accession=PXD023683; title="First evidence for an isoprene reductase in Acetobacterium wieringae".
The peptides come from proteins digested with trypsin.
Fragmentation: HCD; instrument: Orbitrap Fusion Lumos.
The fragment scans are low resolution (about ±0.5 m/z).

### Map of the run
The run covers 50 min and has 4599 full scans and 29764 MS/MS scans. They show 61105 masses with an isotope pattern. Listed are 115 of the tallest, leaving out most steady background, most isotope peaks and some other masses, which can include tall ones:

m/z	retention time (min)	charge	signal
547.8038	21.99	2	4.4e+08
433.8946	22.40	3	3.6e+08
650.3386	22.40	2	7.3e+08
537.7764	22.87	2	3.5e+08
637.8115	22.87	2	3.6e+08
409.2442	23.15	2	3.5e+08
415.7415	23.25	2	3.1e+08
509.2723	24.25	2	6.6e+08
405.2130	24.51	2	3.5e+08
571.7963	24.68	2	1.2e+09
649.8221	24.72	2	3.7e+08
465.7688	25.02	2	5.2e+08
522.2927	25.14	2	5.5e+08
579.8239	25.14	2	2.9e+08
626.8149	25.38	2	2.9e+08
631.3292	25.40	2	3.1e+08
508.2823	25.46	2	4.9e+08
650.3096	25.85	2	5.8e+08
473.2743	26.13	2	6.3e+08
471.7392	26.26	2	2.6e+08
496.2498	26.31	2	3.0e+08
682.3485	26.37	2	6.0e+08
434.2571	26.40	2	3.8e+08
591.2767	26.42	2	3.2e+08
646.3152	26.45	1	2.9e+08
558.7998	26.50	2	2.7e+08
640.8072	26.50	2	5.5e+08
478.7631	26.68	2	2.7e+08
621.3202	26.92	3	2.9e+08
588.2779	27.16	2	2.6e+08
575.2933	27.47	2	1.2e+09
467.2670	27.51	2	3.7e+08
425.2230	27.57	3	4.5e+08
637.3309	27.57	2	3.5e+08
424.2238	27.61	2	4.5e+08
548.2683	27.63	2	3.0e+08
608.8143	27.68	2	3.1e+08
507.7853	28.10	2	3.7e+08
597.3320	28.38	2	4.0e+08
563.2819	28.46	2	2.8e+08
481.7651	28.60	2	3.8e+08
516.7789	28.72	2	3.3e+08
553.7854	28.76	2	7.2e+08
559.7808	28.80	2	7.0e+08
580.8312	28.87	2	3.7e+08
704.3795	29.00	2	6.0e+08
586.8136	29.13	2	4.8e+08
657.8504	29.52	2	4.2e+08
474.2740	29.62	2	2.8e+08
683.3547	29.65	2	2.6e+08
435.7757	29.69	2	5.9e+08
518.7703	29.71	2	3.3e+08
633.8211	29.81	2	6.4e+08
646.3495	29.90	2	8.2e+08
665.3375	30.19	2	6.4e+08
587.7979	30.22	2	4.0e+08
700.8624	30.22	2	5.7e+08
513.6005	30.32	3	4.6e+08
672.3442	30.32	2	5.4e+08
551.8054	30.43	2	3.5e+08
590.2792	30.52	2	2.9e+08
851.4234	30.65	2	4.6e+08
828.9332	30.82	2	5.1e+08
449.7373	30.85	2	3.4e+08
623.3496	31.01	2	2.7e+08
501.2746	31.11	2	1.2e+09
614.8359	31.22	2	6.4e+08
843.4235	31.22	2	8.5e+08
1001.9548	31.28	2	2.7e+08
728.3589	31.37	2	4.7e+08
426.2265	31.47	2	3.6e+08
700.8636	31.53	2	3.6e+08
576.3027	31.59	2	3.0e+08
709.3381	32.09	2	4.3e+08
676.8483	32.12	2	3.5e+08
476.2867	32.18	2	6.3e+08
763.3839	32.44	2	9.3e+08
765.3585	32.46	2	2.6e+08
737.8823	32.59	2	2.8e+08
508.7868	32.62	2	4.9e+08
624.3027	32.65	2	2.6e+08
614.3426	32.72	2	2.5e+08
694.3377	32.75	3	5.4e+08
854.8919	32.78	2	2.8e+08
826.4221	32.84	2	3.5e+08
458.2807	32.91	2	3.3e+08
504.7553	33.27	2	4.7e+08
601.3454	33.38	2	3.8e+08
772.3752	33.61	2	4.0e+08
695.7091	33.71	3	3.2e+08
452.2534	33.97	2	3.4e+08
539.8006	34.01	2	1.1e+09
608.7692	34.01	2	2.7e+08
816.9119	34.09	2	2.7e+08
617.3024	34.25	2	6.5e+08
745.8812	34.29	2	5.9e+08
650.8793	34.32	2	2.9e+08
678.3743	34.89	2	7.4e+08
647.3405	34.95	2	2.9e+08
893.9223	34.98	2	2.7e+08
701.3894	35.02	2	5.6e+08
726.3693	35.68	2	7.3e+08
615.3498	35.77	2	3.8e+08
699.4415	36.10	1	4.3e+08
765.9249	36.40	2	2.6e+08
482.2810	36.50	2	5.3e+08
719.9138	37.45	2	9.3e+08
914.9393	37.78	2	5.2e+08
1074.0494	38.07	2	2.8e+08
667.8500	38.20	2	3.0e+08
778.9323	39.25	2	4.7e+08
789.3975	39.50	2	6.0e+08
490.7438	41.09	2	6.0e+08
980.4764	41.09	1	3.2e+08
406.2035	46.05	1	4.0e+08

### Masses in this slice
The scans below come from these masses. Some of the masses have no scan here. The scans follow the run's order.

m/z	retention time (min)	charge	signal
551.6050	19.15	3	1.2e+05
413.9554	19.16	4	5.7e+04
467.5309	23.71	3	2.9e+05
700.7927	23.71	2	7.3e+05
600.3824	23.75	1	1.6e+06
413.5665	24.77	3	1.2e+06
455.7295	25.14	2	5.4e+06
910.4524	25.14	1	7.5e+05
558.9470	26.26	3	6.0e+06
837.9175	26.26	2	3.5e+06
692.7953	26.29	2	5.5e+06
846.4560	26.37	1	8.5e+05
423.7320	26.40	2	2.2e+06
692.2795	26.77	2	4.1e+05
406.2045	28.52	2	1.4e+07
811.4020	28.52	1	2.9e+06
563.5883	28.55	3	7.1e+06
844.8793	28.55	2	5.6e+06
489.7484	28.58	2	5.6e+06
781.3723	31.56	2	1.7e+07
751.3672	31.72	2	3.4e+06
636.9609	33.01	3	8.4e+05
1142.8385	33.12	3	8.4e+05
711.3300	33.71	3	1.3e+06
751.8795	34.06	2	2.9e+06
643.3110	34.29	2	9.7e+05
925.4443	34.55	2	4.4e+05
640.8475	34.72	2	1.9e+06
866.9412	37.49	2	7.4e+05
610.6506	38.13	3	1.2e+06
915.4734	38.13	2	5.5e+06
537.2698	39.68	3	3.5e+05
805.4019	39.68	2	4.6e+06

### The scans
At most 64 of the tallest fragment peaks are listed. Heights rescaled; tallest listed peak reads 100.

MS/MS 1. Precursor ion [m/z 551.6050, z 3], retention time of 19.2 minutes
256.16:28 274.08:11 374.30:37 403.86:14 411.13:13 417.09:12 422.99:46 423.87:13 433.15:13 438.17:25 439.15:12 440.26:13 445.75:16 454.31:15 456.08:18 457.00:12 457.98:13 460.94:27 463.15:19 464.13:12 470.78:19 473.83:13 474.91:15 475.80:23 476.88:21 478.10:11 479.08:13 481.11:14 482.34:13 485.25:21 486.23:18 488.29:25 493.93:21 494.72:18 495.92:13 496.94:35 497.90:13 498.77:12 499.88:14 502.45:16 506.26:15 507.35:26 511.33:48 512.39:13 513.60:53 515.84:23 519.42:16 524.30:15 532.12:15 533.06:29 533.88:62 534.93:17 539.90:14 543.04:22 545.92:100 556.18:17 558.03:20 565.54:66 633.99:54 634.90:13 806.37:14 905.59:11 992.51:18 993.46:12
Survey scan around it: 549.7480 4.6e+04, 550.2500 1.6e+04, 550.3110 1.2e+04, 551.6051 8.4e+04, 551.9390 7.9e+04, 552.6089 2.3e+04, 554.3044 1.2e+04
Annotated peaks: y(4) = 374.30 | y(5) = 511.33 | y(8) = 806.37 | y(8) 2+ = 403.86 | y(9) = 905.59 | y(10) = 992.51 | y(10) 2+ = 496.94 | y(11) 2+ = 565.54 | y(12) 2+ = 633.99 | y(12) 3+ = 422.99 | y(15) 3+ = 513.60 | b(3) = 274.08 | b(5) = 524.30 | b(9) 2+ = 474.91 | b(5)-H2O = 506.26 | b(3)-H2O or y(5) 2+ = 256.16 | precursor-H2O 3+ = 545.92 | y(5) isotope = 512.39 | y(10) isotope = 993.46
What it could be:
#1 DGTIHHSVTGHHGAAR, probability 0.99

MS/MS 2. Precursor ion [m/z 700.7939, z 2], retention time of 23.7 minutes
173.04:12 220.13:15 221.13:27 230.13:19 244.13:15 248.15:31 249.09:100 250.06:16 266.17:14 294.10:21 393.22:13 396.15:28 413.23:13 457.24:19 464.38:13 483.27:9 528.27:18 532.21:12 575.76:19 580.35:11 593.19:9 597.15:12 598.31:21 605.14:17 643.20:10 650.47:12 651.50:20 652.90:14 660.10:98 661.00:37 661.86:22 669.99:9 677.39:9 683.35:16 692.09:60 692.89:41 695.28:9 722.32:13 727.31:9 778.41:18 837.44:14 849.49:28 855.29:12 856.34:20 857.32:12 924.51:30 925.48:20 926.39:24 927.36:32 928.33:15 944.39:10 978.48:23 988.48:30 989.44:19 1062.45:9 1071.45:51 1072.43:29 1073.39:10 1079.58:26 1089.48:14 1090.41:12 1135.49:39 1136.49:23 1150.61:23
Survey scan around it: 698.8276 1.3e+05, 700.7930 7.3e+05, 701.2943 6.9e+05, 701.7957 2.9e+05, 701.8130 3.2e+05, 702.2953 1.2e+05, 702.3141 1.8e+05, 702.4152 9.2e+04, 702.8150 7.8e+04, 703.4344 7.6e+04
Annotated peaks: y(2) = 294.10 | y(3) = 457.24 | y(4) = 528.27 | y(8) = 988.48 | y(9) = 1135.49 | b(2) = 266.17 | b(3) = 413.23 | b(8) = 944.39 | b(2)-H2O = 248.15 | b(2)-NH3 = 249.09 | b(3)-NH3 = 396.15 | b(4)-NH3 = 483.27 | b(5)-NH3 = 598.31 | b(6)-NH3 = 727.31 | b(7)-H2O = 855.29 | b(7)-NH3 = 856.34 | b(8)-H2O = 926.39 | b(8)-NH3 = 927.36 | b(9)-H2O = 1089.48 | precursor-H2O 2+ = 692.09 | b(7)-NH3 isotope = 857.32 | b(8)-NH3 isotope = 928.33 | y(8) isotope = 989.44 | y(9) isotope = 1136.49
What it could be:
#1 QHFSDEEAYM(+15.99)K, probability 0.99

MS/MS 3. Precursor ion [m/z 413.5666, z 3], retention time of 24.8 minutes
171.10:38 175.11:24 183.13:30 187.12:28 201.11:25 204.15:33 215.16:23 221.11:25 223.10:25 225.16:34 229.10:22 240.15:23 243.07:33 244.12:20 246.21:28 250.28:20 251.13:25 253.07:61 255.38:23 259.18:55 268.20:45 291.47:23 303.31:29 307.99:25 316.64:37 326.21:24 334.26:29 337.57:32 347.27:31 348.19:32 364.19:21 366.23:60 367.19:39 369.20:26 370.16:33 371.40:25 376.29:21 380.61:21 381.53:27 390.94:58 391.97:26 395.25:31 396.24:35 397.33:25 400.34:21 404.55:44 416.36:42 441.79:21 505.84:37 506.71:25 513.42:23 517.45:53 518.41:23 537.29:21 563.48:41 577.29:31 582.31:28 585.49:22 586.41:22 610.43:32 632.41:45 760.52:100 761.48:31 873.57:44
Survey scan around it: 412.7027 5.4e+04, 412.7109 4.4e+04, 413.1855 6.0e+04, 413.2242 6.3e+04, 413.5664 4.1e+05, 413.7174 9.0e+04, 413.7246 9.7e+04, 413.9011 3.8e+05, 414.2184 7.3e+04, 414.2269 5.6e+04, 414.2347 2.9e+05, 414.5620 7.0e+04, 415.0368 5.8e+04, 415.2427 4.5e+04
Annotated peaks: y(2) = 303.31 | y(3) = 416.36 | y(4) = 517.45 | y(5) = 632.41 | y(5) 2+ = 316.64 | y(7) = 760.52 | y(8) = 873.57 | y(9) 2+ = 505.84 | y(10) 2+ = 563.48 | b(2) = 229.10 | b(3) = 366.23 | b(4) 2+ = 240.15 | b(3)-H2O = 348.19 | a(2) = 201.11 | y(4) isotope = 518.41 | y(7) isotope = 761.48
What it could be:
#1 LDHLGADTIRK, probability 0.99

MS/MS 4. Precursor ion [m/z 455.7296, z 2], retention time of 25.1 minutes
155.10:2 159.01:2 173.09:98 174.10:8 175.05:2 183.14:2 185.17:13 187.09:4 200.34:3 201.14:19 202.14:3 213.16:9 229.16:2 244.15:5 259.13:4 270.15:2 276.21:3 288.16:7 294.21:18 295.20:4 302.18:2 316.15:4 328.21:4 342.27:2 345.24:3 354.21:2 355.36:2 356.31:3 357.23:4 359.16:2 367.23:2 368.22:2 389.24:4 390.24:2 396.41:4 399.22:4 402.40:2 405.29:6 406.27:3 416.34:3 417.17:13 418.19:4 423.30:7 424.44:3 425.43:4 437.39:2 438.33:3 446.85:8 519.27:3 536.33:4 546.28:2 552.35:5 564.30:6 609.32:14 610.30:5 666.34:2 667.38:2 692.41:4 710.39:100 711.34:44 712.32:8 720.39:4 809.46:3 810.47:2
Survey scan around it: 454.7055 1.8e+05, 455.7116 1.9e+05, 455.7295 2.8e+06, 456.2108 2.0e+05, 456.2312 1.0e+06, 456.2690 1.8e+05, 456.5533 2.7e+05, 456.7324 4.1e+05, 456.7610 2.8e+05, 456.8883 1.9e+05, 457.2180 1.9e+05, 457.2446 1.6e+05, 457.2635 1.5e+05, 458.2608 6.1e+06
Annotated peaks: y(2) = 294.21 | y(3) = 423.30 | y(4) = 552.35 | y(5) = 609.32 | y(6) = 710.39 | y(7) = 809.46 | b(2) = 201.14 | b(3) = 302.18 | b(4) = 359.16 | y(2)-H2O = 276.21 | y(6)-H2O = 692.41 | b(2)-H2O = 183.14 | a(2) = 173.09 | y(5) isotope = 610.30 | y(6) isotope = 711.34
What it could be:
#1 TVTGEEFK, probability 0.90

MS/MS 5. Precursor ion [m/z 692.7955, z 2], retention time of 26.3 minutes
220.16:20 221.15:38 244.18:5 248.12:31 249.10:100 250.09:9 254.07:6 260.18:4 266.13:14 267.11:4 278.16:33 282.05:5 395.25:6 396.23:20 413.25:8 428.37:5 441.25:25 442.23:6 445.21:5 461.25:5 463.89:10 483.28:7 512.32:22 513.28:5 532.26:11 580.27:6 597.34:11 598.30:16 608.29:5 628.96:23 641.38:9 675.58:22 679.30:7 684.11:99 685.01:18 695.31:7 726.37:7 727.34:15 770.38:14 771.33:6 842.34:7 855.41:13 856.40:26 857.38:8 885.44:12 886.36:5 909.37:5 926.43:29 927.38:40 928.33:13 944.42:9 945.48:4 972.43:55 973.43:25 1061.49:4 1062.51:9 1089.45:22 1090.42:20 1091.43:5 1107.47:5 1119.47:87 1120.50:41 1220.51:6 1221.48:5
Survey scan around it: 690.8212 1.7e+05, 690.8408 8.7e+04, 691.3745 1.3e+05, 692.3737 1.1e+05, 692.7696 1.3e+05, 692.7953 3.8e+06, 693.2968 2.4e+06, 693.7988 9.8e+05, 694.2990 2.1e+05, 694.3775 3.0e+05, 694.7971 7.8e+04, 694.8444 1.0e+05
Relative to scan 2, this peptide measures about 16.00 Da lighter. Shared peaks include that scan's b(2), b(3) and b(8). Shifted by that mass: that scan's y(2) to 278.16, y(3) to 441.25, y(4) to 512.32, y(8) to 972.43, y(9) to 1119.47.
Annotated peaks: y(2) = 278.16 | y(3) = 441.25 | y(4) = 512.32 | y(5) = 641.38 | y(6) = 770.38 | y(7) = 885.44 | y(8) = 972.43 | y(9) = 1119.47 | y(10) 2+ = 628.96 | b(2) = 266.13 | b(3) = 413.25 | b(8) = 944.42 | b(9) = 1107.47 | y(2)-H2O = 260.18 | b(2)-H2O = 248.12 | b(2)-NH3 = 249.10 | b(3)-H2O = 395.25 | b(3)-NH3 = 396.23 | b(4)-NH3 = 483.28 | b(5)-H2O = 597.34 | b(5)-NH3 = 598.30 | b(6)-H2O = 726.37 | b(6)-NH3 = 727.34 | b(7)-H2O = 855.41 | b(7)-NH3 = 856.40 | b(8)-H2O = 926.43 | b(8)-NH3 = 927.38 | b(9)-H2O = 1089.45 | b(10)-H2O = 1220.51 | precursor-H2O 2+ = 684.11 | y(3) isotope = 442.23 | y(4) isotope = 513.28 | y(6) isotope = 771.33 | b(7)-NH3 isotope = 857.38 | y(7) isotope = 886.36 | b(8)-NH3 isotope = 928.33 | b(8) isotope = 945.48 | y(8) isotope = 973.43 | y(9) isotope = 1120.50
What it could be:
#1 QHFSDEEAYMK, probability 0.99

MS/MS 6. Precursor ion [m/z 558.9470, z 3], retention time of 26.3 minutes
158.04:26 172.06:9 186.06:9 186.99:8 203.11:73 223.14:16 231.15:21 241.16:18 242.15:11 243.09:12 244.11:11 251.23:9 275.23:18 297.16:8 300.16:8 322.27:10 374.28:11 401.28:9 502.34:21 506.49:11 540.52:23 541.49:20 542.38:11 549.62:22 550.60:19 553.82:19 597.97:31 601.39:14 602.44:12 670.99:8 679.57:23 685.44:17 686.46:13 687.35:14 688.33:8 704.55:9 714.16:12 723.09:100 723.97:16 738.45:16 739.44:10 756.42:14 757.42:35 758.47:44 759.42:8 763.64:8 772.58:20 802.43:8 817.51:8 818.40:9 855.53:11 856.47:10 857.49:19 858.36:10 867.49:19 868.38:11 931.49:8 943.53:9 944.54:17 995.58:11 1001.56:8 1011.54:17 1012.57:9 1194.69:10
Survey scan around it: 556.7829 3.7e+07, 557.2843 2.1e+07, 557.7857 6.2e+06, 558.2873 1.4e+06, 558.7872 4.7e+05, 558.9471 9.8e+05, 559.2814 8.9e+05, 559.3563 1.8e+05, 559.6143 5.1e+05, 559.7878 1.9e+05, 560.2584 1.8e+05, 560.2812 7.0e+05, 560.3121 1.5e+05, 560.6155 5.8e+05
Annotated peaks: y(3) = 275.23 | y(4) = 374.28 | y(5) 2+ = 223.14 | y(6) = 502.34 | y(7) = 601.39 | y(8) = 738.45 | y(9) = 867.49 | y(10) = 995.58 | y(12) = 1194.69 | y(12) 2+ = 597.97 | y(13) 2+ = 679.57 | y(14) 2+ = 723.09 | y(15) 2+ = 772.58 | b(2) = 231.15 | b(3)-H2O = 300.16 | a(2) = 203.11 | y(8) isotope = 739.44 | y(9) isotope = 868.38
What it could be:
#1 MVSYAQQEHVGAVGAK, probability 0.99

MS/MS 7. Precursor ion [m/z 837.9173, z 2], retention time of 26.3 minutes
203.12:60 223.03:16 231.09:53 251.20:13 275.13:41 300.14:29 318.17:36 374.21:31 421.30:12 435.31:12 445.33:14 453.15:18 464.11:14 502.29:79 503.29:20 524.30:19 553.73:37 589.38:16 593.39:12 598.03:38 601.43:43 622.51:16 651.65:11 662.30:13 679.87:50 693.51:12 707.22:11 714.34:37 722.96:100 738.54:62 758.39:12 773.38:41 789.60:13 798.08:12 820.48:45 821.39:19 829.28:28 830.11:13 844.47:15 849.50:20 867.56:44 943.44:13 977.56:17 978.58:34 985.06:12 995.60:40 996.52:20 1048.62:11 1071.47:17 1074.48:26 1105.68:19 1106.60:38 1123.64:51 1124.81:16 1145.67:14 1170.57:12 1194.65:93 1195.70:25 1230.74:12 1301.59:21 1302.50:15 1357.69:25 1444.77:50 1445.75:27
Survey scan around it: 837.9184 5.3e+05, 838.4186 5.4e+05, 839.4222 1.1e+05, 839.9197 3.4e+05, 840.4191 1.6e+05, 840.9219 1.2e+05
Same neutral mass as scan 6, in a different charge state and at about the same time. Shared peaks include scan 6's y(6), y(7), y(8), y(9), y(10), y(12), y(12) 2+ and y(14) 2+.
Annotated peaks: y(3) = 275.13 | y(4) = 374.21 | y(5) = 445.33 | y(6) = 502.29 | y(7) = 601.43 | y(8) = 738.54 | y(9) = 867.56 | y(10) = 995.60 | y(11) = 1123.64 | y(12) = 1194.65 | y(12) 2+ = 598.03 | y(13) = 1357.69 | y(14) = 1444.77 | y(14) 2+ = 722.96 | b(2) = 231.09 | b(3) = 318.17 | b(9) = 1074.48 | b(12) = 1301.59 | y(9)-H2O = 849.50 | y(10)-H2O = 977.56 | y(10)-NH3 = 978.58 | y(11)-H2O = 1105.68 | y(11)-NH3 = 1106.60 | b(3)-H2O = 300.14 | b(6)-H2O = 662.30 | a(2) = 203.12 | a(4) = 453.15 | a(5) = 524.30 | precursor-H2O 2+ = 829.28 | y(6) isotope = 503.29 | y(10) isotope = 996.52 | y(11) isotope = 1124.81 | y(12) isotope = 1195.70 | b(12) isotope = 1302.50 | y(14) isotope = 1445.75
What it could be:
#1 MVSYAQQEHVGAVGAK, probability 0.99

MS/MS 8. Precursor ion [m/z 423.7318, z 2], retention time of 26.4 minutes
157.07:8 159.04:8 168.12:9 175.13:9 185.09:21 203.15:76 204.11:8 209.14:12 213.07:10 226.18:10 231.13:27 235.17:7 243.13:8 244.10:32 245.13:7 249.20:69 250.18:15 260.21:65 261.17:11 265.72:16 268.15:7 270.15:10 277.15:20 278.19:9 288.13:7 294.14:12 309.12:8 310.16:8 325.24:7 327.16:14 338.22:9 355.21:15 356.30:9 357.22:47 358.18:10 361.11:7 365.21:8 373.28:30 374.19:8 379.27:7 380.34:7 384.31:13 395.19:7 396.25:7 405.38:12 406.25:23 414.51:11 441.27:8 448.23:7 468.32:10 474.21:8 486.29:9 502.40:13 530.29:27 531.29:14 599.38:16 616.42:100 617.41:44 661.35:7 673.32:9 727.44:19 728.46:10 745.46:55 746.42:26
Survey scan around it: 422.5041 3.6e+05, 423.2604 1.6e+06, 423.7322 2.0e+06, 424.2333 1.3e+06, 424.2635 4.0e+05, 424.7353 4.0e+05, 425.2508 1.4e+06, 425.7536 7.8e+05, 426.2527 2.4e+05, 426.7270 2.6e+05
Annotated peaks: y(2) = 260.21 | y(3) = 373.28 | y(4) = 502.40 | y(5) = 616.42 | y(6) = 745.46 | b(2) = 231.13 | b(4) = 474.21 | y(5)-NH3 = 599.38 | y(6)-H2O = 727.44 | b(2)-H2O = 213.07 | b(3)-H2O = 327.16 | a(2) = 203.15 | y(3) isotope = 374.19 | y(5) isotope = 617.41 | y(6) isotope = 746.42
What it could be:
#1 TENELLK, probability 0.85

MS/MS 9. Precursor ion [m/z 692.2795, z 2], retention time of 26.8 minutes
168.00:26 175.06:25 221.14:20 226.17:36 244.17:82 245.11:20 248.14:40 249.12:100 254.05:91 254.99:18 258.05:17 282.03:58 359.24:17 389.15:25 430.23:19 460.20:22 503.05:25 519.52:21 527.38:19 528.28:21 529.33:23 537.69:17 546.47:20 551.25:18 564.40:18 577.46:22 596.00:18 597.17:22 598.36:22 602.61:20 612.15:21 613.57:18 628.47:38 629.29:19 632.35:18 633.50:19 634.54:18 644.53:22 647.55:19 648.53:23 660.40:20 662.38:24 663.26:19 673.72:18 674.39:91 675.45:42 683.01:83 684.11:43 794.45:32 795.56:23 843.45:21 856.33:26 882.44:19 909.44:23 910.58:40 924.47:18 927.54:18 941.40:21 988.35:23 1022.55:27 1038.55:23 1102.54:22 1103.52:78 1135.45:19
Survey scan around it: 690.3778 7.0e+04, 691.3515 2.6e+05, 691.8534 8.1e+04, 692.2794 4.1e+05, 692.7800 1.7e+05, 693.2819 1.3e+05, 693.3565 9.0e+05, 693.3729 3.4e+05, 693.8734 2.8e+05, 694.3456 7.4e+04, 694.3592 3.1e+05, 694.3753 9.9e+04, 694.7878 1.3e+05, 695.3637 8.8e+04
Compared with scan 2, the neutral mass is about 17.03 Da lighter. Recurring here: scan 2's y(4), y(8) and y(9). Shifted by that mass: that scan's b(2) to 249.12, b(8) to 927.54.
Annotated peaks: y(4) = 528.28 | y(8) = 988.35 | y(9) = 1135.45 | b(2) = 249.12 | b(7) = 856.33 | b(8) = 927.54 | b(8)-H2O = 909.44 | a(2) = 221.14 | precursor-H2O 2+ = 683.01
What it could be:
#1 (-17.03)-QHFSDEEAYM(+15.99)K, probability 0.95

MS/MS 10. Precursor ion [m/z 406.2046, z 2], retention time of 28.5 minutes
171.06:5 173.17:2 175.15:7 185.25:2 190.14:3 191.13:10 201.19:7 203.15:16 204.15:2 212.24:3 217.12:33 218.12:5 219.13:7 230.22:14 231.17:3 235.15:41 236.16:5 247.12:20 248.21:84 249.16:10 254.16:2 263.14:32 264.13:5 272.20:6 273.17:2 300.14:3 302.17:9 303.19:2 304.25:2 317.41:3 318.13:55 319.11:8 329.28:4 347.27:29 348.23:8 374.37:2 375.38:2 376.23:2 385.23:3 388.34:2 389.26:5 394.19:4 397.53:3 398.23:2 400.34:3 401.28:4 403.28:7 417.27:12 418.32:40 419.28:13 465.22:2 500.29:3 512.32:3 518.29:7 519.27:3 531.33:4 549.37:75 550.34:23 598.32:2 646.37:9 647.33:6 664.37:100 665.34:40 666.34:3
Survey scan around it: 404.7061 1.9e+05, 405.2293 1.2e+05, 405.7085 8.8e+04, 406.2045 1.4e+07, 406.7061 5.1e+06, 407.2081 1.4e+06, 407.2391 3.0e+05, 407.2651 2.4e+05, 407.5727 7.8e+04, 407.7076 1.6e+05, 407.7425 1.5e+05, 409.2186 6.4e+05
Annotated peaks: y(2) = 248.21 | y(3) = 347.27 | y(4) = 418.32 | y(5) = 549.37 | y(6) = 664.37 | b(2) = 263.14 | b(3) = 394.19 | b(4) = 465.22 | y(2)-H2O = 230.22 | y(3)-H2O = 329.28 | y(4)-H2O = 400.34 | y(4)-NH3 = 401.28 | y(5)-H2O = 531.33 | y(6)-H2O = 646.37 | b(3)-H2O = 376.23 | a(2) = 235.15 | y(4) isotope = 419.28 | y(5) isotope = 550.34
What it could be:
#1 FDMAVTK, probability 0.99

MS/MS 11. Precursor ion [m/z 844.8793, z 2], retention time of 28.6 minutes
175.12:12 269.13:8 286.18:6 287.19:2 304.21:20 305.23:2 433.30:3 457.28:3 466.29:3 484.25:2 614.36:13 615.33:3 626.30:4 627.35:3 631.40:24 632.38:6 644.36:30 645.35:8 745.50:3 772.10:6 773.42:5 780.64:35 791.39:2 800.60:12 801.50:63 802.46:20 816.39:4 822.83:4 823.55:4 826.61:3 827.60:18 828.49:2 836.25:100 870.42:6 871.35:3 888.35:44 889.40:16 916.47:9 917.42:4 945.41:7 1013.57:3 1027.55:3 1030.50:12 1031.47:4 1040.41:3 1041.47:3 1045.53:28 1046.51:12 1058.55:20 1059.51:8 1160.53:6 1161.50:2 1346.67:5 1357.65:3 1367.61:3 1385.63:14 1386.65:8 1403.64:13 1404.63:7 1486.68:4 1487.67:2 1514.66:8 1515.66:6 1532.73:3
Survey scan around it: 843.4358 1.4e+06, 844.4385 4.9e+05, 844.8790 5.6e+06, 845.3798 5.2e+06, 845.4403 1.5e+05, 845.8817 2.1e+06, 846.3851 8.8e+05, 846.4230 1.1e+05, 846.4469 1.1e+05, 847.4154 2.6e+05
Annotated peaks: y(1) = 175.12 | y(2) = 304.21 | y(3) = 433.30 | y(5) = 631.40 | y(7) = 801.50 | y(8) = 916.47 | y(9) = 1045.53 | y(10) = 1160.53 | y(11) = 1346.67 | y(12) = 1403.64 | y(13) 2+ = 780.64 | b(5) = 644.36 | b(6) = 773.42 | b(7) = 888.35 | b(8) = 945.41 | b(9) = 1058.55 | b(12) = 1385.63 | b(13) = 1514.66 | y(5)-NH3 = 614.36 | y(9)-H2O = 1027.55 | b(2)-NH3 = 269.13 | b(5)-H2O = 626.30 | b(7)-H2O = 870.42 | b(9)-H2O = 1040.41 | b(9)-NH3 = 1041.47 | b(12)-H2O = 1367.61 | a(6) = 745.50 | a(9) = 1030.50 | a(12) = 1357.65 | a(13) = 1486.68 | precursor-H2O 2+ = 836.25 | y(5)-NH3 isotope = 615.33 | y(5) isotope = 632.38 | b(5) isotope = 645.35 | y(7) isotope = 802.46 | b(7) isotope = 889.40 | y(9) isotope = 1046.51 | b(9) isotope = 1059.51 | y(10) isotope = 1161.50 | y(12) isotope = 1404.63 | b(13) isotope = 1515.66
What it could be:
#1 ERGWDEDGIPTEER, probability 0.99

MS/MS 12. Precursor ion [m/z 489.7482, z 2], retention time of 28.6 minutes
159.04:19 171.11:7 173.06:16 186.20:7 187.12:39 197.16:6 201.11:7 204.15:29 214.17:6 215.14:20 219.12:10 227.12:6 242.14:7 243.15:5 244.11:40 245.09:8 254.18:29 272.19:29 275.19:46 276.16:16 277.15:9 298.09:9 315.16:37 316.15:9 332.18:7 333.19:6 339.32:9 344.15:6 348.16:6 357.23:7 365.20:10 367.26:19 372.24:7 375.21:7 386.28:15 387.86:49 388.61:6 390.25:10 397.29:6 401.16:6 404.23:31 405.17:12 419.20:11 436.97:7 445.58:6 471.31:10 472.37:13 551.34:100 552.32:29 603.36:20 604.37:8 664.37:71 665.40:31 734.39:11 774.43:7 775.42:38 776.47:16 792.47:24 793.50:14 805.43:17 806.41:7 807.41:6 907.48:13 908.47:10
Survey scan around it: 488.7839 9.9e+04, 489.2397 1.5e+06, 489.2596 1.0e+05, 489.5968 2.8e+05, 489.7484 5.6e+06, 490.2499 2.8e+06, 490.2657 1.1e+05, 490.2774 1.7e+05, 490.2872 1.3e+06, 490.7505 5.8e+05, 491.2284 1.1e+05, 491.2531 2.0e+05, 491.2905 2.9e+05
Annotated peaks: y(2) = 204.15 | y(3) = 275.19 | y(4) = 404.23 | y(5) = 551.34 | y(6) = 664.37 | y(7) = 792.47 | y(8) = 907.48 | b(2) = 187.12 | b(3) = 315.16 | b(7) = 775.42 | y(2)-H2O = 186.20 | y(4)-H2O = 386.28 | y(7)-H2O = 774.43 | b(3)-NH3 = 298.09 | a(2) = 159.04 | y(5) isotope = 552.32 | y(6) isotope = 665.40 | b(7) isotope = 776.47 | y(7) isotope = 793.50
What it could be:
#1 ADQLFEAGK, probability 0.98

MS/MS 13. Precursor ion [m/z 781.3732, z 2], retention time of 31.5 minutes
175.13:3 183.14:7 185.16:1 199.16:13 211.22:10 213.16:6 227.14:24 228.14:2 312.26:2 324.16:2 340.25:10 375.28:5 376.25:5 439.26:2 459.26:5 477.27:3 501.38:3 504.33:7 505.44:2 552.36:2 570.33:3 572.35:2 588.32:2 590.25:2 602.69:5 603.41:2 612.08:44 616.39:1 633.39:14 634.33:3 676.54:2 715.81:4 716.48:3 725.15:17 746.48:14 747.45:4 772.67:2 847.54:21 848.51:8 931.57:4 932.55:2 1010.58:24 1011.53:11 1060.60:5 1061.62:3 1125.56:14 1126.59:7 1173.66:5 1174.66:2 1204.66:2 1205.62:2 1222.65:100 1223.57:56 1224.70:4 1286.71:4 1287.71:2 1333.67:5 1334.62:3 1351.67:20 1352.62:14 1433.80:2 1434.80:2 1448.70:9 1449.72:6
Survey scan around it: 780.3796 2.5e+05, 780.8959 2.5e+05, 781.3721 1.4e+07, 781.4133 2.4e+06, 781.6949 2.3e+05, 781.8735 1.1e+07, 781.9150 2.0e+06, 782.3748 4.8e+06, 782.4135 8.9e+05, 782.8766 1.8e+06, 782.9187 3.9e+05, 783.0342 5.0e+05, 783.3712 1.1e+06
Annotated peaks: y(1) = 175.13 | y(3) = 375.28 | y(4) = 504.33 | y(5) = 633.39 | y(6) = 746.48 | y(7) = 847.54 | y(8) = 1010.58 | y(9) = 1125.56 | y(10) = 1222.65 | y(10) 2+ = 612.08 | y(11) = 1351.67 | y(12) = 1448.70 | y(12) 2+ = 725.15 | b(2) = 211.22 | b(3) = 340.25 | b(5) = 552.36 | y(10)-H2O = 1204.66 | y(10)-NH3 = 1205.62 | y(11)-H2O = 1333.67 | a(2) = 183.14 | a(3) = 312.26 | precursor-H2O 2+ = 772.67 | y(4) isotope = 505.44 | y(5) isotope = 634.33 | y(6) isotope = 747.45 | y(7) isotope = 848.51 | y(8) isotope = 1011.53 | y(9) isotope = 1126.59 | y(10) isotope = 1223.57 | y(11) isotope = 1352.62 | y(12) isotope = 1449.72
What it could be:
#1 IPEPDYTIEEAER, probability 0.99

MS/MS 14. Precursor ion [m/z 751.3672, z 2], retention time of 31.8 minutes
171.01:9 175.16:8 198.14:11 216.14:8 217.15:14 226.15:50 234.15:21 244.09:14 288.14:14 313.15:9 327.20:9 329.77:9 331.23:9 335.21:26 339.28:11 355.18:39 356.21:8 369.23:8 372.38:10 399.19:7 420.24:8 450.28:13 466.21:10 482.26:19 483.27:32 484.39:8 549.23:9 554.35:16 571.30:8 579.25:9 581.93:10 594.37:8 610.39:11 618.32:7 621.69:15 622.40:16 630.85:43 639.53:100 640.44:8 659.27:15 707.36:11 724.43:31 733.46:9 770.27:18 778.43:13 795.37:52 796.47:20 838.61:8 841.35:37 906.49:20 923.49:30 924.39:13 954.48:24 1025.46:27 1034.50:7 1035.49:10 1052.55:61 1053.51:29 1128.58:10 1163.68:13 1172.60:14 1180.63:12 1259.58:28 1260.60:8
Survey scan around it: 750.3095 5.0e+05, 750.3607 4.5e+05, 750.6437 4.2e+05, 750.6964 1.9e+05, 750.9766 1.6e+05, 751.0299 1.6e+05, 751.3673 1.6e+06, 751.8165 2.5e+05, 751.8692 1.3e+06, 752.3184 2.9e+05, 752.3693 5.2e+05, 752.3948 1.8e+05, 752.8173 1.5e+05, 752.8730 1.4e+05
Annotated peaks: y(2) = 234.15 | y(3) = 335.21 | y(4) = 482.26 | y(5) = 610.39 | y(6) = 724.43 | y(7) = 795.37 | y(8) = 923.49 | y(9) = 1052.55 | y(10) = 1180.63 | y(11) 2+ = 639.53 | b(4) = 450.28 | b(5) = 579.25 | b(6) = 707.36 | b(7) = 778.43 | y(2)-H2O = 216.14 | y(2)-NH3 = 217.15 | y(8)-NH3 = 906.49 | y(9)-H2O = 1034.50 | y(9)-NH3 = 1035.49 | y(11)-H2O = 1259.58 | y(7) isotope = 796.47 | y(8) isotope = 924.39 | y(9) isotope = 1053.51
What it could be:
#1 (-17.03)-QLPQEQANQFTSK, probability 0.99

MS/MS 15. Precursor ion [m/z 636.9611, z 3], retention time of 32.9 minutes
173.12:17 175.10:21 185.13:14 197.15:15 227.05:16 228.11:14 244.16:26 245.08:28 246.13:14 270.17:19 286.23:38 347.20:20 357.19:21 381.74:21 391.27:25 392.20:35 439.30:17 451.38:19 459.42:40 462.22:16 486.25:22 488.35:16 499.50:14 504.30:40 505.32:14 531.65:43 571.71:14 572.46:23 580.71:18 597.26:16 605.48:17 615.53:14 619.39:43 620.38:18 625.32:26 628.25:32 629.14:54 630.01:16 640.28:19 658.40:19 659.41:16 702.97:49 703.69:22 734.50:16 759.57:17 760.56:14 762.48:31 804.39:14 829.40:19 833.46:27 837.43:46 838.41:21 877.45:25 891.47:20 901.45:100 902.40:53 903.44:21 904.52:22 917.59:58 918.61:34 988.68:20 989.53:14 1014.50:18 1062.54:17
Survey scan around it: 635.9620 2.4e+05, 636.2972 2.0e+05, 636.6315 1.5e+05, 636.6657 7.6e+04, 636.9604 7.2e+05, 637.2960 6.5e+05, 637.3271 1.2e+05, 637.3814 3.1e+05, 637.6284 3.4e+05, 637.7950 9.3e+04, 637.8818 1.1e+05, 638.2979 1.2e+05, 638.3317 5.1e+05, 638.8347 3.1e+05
Annotated peaks: y(6) = 804.39 | y(7) = 901.45 | y(7) 2+ = 451.38 | y(8) = 1014.50 | y(9) 2+ = 571.71 | y(9) 3+ = 381.74 | y(10) 2+ = 629.14 | y(11) 2+ = 702.97 | y(12) 2+ = 759.57 | b(2) = 245.08 | b(3) = 392.20 | y(5)-NH3 = 640.28 | b(2)-H2O = 227.05 | b(7)-H2O = 877.45 | y(7) isotope = 902.40
What it could be:
#1 EDFIFDKIPM(+15.99)EEHDK, probability 0.99

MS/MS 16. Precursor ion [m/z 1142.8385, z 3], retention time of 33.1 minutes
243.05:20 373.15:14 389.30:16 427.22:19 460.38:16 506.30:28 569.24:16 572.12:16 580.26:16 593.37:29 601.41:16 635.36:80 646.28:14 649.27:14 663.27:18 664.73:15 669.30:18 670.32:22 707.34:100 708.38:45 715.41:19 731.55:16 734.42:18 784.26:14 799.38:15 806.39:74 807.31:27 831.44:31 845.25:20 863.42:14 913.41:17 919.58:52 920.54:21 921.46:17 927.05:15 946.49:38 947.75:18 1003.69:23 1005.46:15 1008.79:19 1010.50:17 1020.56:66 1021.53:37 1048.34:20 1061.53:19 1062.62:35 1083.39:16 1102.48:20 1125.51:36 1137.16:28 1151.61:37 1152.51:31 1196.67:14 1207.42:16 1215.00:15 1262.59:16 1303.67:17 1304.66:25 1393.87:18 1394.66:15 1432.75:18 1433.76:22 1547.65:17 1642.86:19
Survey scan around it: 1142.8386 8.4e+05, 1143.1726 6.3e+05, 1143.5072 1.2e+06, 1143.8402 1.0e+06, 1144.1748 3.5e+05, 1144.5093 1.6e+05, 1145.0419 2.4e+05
Annotated peaks: y(4) = 506.30 | y(5) = 593.37 | y(6) = 707.34 | y(7) = 806.39 | y(8) = 919.58 | y(8) 2+ = 460.38 | y(9) = 1020.56 | y(10) = 1151.61 | y(19) 2+ = 1062.62 | b(5) = 635.36 | b(7) = 831.44 | b(8) = 946.49 | b(9) = 1061.53 | b(11) = 1303.67 | b(12) = 1432.75 | b(13) = 1547.65 | y(11)-NH3 = 1262.59 | b(6)-NH3 = 715.41 | precursor-H2O 3+ = 1137.16 | y(6) isotope = 708.38 | y(7) isotope = 807.31 | y(8) isotope = 920.54 | y(9) isotope = 1021.53 | y(10) isotope = 1152.51
What it could be:
#1 VYKEDPVDDLEEDGENGENQMTLVNSTEKE, probability 0.99

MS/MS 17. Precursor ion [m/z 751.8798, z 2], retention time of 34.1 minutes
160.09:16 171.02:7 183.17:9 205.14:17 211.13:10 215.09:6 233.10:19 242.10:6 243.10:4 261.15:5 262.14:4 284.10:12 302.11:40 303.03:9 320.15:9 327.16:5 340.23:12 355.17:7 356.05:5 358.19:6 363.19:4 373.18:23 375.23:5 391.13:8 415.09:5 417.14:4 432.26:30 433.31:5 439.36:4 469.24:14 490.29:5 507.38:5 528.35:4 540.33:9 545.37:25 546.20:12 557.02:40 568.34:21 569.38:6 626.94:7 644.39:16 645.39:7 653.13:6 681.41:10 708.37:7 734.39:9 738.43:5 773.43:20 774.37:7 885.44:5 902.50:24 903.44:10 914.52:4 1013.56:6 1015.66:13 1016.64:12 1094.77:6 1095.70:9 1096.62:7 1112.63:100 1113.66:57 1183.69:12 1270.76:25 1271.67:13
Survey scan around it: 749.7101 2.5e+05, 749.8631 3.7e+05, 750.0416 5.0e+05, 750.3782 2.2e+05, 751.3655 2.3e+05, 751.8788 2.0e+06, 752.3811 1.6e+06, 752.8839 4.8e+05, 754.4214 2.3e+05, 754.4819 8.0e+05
Annotated peaks: y(2) = 261.15 | y(3) = 375.23 | y(4) = 432.26 | y(5) = 545.37 | y(6) = 644.39 | y(7) = 773.43 | y(8) = 902.50 | y(9) = 1015.66 | y(10) = 1112.63 | y(10) 2+ = 557.02 | y(11) = 1183.69 | y(12) = 1270.76 | b(2) = 233.10 | b(3) = 320.15 | b(4) = 391.13 | y(3)-NH3 = 358.19 | y(5)-NH3 = 528.35 | y(8)-NH3 = 885.44 | y(10)-H2O = 1094.77 | y(10)-NH3 = 1095.70 | y(12)-H2O 2+ = 626.94 | b(2)-H2O = 215.09 | b(3)-H2O = 302.11 | b(4)-H2O = 373.18 | a(2) = 205.14 | a(4) = 363.19 | y(4) isotope = 433.31 | y(5) isotope = 546.20 | y(6) isotope = 645.39 | y(7) isotope = 774.37 | y(8) isotope = 903.44 | y(10)-NH3 isotope = 1096.62 | y(10) isotope = 1113.66 | y(12) isotope = 1271.67
What it could be:
#1 MTSAPLEEVIGNNK, probability 0.99

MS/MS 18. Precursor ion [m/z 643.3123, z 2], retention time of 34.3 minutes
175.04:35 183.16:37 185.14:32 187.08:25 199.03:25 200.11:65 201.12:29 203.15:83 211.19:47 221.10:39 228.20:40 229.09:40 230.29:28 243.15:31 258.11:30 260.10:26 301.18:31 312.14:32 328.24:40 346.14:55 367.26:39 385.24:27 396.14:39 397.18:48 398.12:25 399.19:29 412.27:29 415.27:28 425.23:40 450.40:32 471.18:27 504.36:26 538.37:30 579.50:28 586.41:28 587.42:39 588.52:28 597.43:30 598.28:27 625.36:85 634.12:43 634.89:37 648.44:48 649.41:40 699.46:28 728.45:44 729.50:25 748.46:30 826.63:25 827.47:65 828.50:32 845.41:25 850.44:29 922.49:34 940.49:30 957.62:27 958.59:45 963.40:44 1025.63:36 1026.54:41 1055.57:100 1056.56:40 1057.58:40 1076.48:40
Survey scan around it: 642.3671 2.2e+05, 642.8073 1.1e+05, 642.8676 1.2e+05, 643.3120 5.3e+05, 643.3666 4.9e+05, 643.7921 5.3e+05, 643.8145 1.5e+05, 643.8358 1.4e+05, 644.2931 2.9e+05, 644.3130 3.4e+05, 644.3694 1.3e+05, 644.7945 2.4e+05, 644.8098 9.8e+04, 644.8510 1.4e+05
Annotated peaks: y(3) = 367.26 | y(5) = 597.43 | y(6) = 728.45 | y(7) = 827.47 | y(8) = 940.49 | y(9) = 1055.57 | b(3) = 346.14 | y(2)-NH3 = 187.08 | a(2) = 203.15 | precursor-H2O 2+ = 634.12 | y(6) isotope = 729.50 | y(7) isotope = 828.50 | y(9) isotope = 1056.56
What it could be:
#1 MVDIVMETYGK, probability 0.98

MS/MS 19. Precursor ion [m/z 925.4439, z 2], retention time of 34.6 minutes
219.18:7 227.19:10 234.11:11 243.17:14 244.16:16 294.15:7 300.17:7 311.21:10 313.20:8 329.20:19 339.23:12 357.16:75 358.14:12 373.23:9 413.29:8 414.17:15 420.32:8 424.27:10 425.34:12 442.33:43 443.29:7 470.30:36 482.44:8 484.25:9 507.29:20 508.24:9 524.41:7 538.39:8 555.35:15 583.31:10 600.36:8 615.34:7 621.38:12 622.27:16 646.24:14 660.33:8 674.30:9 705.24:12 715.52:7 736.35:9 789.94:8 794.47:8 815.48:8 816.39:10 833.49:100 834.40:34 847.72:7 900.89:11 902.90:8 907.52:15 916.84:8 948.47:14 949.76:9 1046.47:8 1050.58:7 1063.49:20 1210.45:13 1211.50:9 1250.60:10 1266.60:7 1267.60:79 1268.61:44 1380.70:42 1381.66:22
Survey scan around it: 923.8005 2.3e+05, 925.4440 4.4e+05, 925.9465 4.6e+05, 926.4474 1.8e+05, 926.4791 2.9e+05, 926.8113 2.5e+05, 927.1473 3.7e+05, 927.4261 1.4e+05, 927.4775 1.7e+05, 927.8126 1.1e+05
Annotated peaks: y(2) = 234.11 | y(4) = 420.32 | y(5) = 507.29 | y(6) = 622.27 | y(7) = 736.35 | y(8) = 833.49 | y(9) = 948.47 | y(10) = 1063.49 | y(11) = 1210.45 | y(12) = 1267.60 | y(13) = 1380.70 | b(4) = 357.16 | b(5) = 470.30 | b(6) = 583.31 | y(8)-H2O = 815.48 | y(8)-NH3 = 816.39 | y(10)-NH3 = 1046.47 | y(12)-NH3 = 1250.60 | b(4)-H2O = 339.23 | a(4) = 329.20 | a(5) = 442.33 | a(6) = 555.35 | b(4) isotope = 358.14 | y(5) isotope = 508.24 | y(8) isotope = 834.40 | y(11) isotope = 1211.50 | y(12) isotope = 1268.61 | y(13) isotope = 1381.66
What it could be:
#1 LGGEIIGFDDPNN(+0.98)SSVSK, probability 0.50
#2 LGGEIIGFDDPN(+0.98)NSSVSK, probability 0.45
Too few site-determining ions to place the modification firmly.

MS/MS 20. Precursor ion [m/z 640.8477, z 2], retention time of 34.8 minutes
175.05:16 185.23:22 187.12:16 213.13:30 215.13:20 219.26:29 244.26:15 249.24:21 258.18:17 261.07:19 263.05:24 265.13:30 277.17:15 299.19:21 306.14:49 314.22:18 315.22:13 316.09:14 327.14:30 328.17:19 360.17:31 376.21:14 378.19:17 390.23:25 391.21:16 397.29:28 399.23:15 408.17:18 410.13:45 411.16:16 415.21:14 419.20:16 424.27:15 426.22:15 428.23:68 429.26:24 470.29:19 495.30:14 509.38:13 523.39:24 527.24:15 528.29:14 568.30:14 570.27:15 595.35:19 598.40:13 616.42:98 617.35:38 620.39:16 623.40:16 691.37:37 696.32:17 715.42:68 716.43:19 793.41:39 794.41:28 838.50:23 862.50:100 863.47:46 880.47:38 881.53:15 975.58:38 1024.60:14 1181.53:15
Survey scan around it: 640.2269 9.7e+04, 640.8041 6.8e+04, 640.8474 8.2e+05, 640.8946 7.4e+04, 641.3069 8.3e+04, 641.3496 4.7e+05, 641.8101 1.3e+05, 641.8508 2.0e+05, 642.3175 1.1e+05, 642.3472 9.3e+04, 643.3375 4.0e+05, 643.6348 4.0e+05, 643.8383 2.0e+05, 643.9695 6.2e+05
Annotated peaks: y(4) = 390.23 | y(6) = 616.42 | y(7) = 715.42 | y(8) = 862.50 | y(9) = 975.58 | b(3) = 306.14 | b(4) = 419.20 | y(6) isotope = 617.35 | y(7) isotope = 716.43 | y(8) isotope = 863.47
What it could be:
#1 AAYLFVPETAAK, probability 0.90

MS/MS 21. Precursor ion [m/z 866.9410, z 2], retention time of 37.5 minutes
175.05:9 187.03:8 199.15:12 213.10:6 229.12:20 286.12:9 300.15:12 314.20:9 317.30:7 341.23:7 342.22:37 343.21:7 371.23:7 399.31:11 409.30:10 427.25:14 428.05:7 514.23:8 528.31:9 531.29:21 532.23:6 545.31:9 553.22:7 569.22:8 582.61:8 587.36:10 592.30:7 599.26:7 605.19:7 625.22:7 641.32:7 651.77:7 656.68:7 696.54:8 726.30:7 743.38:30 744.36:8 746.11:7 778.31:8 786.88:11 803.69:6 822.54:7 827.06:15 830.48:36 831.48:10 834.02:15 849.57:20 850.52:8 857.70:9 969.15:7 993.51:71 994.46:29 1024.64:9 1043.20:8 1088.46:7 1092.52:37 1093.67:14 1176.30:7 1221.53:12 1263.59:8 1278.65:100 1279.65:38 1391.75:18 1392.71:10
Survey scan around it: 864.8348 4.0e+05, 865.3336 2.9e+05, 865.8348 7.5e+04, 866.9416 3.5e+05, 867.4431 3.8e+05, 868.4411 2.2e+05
Annotated peaks: y(1) = 175.05 | y(4) = 531.29 | y(6) = 743.38 | y(7) = 830.48 | y(8) = 993.51 | y(9) = 1092.52 | y(10) = 1221.53 | y(11) = 1278.65 | y(12) = 1391.75 | y(12) 2+ = 696.54 | b(2) = 229.12 | b(3) = 342.22 | b(6) = 641.32 | y(4)-NH3 = 514.23 | y(6)-NH3 = 726.30 | a(3) = 314.20 | a(4) = 427.25 | y(4) isotope = 532.23 | y(6) isotope = 744.36 | y(7) isotope = 831.48 | y(8) isotope = 994.46 | y(9) isotope = 1093.67 | y(11) isotope = 1279.65 | y(12) isotope = 1392.71
What it could be:
#1 LDLIGEVYSPDQIDR, probability 0.99

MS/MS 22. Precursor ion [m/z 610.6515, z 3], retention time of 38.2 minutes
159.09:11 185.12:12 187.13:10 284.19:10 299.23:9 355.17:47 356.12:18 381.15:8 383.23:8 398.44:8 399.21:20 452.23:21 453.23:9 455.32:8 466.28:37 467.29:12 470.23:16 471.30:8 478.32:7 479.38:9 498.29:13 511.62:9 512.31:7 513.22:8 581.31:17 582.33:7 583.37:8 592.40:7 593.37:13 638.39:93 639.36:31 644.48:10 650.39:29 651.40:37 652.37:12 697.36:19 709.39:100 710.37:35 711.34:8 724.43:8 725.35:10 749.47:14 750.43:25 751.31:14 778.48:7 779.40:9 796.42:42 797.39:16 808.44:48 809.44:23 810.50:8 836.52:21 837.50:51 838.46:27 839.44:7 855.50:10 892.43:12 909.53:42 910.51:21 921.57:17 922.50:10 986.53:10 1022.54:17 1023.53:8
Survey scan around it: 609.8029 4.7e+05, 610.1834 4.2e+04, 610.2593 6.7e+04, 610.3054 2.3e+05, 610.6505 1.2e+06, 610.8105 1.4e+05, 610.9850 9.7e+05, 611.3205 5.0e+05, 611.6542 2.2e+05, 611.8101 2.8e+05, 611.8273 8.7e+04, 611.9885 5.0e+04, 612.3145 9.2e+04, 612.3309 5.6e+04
Annotated peaks: y(4) = 466.28 | y(5) = 581.31 | y(6) = 638.39 | y(7) = 709.39 | y(7) 2+ = 355.17 | y(8) = 808.44 | y(9) = 921.57 | b(2) = 185.12 | b(3) = 299.23 | b(6) = 582.33 | b(7) = 697.36 | b(8) = 796.42 | b(9) = 909.53 | b(9) 2+ = 455.32 | b(10) = 1022.54 | y(13)-H2O 2+ = 651.40 | b(8)-H2O = 778.48 | b(8)-NH3 = 779.40 | y(4) isotope = 467.29 | y(6) isotope = 639.36 | y(7) isotope = 710.37 | b(8) isotope = 797.39 | y(8) isotope = 809.44 | b(9) isotope = 910.51 | y(9) isotope = 922.50 | b(10) isotope = 1023.53
What it could be:
#1 LANPDADVLLVAGDGSFR, probability 0.99

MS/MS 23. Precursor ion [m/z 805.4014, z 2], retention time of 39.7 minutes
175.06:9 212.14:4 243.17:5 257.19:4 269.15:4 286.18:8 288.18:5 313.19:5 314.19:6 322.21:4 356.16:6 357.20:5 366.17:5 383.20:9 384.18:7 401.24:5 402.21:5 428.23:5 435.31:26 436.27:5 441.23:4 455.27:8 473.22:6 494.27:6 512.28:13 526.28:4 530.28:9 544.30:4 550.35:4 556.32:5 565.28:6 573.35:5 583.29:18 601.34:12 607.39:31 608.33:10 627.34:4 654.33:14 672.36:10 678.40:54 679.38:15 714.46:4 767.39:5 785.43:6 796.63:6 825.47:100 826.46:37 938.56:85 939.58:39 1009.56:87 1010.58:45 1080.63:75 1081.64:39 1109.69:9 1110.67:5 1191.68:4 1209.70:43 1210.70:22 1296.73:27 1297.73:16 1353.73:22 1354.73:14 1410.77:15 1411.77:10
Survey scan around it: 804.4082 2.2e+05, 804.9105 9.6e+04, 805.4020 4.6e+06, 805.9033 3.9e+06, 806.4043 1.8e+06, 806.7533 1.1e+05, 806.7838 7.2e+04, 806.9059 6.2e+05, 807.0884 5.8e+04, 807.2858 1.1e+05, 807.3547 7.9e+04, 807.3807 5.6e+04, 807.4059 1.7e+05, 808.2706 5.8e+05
Annotated peaks: y(1) = 175.06 | y(2) = 322.21 | y(3) = 435.31 | y(4) = 550.35 | y(5) = 607.39 | y(6) = 678.40 | y(7) = 825.47 | y(8) = 938.56 | y(9) = 1009.56 | y(10) = 1080.63 | y(11) = 1209.70 | y(12) = 1296.73 | y(13) = 1353.73 | y(14) = 1410.77 | b(4) = 257.19 | b(5) = 314.19 | b(6) = 401.24 | b(7) = 530.28 | b(8) = 601.34 | b(9) = 672.36 | b(10) = 785.43 | y(11)-H2O = 1191.68 | b(6)-H2O = 383.20 | b(7)-H2O = 512.28 | b(8)-H2O = 583.29 | b(9)-H2O = 654.33 | b(10)-H2O = 767.39 | a(5) = 286.18 | a(8) = 573.35 | precursor-H2O 2+ = 796.63 | y(3) isotope = 436.27 | y(5) isotope = 608.33 | y(6) isotope = 679.38 | y(7) isotope = 826.46 | y(8) isotope = 939.58 | y(9) isotope = 1010.58 | y(10) isotope = 1081.64 | y(11) isotope = 1210.70 | y(12) isotope = 1297.73 | y(13) isotope = 1354.73 | y(14) isotope = 1411.77
What it could be:
#1 AGAGGSEAALFAGDLFR, probability 0.99

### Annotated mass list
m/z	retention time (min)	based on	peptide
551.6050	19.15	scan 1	DGTIHHSVTGHHGAAR
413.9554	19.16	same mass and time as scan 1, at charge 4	DGTIHHSVTGHHGAAR
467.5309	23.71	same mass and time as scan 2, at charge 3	QHFSDEEAYM(+15.99)K
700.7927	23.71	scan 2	QHFSDEEAYM(+15.99)K
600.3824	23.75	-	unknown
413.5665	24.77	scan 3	LDHLGADTIRK
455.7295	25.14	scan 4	TVTGEEFK
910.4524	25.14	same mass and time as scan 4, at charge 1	TVTGEEFK
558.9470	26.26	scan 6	MVSYAQQEHVGAVGAK
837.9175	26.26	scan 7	MVSYAQQEHVGAVGAK
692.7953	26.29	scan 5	QHFSDEEAYMK
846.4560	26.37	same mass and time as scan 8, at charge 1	TENELLK
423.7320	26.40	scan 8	TENELLK
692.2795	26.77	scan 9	(-17.03)-QHFSDEEAYM(+15.99)K
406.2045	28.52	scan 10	FDMAVTK
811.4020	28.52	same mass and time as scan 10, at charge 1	FDMAVTK
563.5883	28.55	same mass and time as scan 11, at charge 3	ERGWDEDGIPTEER
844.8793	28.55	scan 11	ERGWDEDGIPTEER
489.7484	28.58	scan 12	ADQLFEAGK
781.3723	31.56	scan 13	IPEPDYTIEEAER
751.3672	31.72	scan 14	(-17.03)-QLPQEQANQFTSK
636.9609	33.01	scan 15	EDFIFDKIPM(+15.99)EEHDK
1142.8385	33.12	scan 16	VYKEDPVDDLEEDGENGENQMTLVNSTEKE
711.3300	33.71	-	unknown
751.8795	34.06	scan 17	MTSAPLEEVIGNNK
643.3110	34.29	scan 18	MVDIVMETYGK
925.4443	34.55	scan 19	LGGEIIGFDDPNN(+0.98)SSVSK (site uncertain)
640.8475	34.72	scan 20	AAYLFVPETAAK
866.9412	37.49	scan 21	LDLIGEVYSPDQIDR
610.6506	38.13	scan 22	LANPDADVLLVAGDGSFR
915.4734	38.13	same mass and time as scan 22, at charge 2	LANPDADVLLVAGDGSFR
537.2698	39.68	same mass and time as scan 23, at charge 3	AGAGGSEAALFAGDLFR
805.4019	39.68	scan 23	AGAGGSEAALFAGDLFR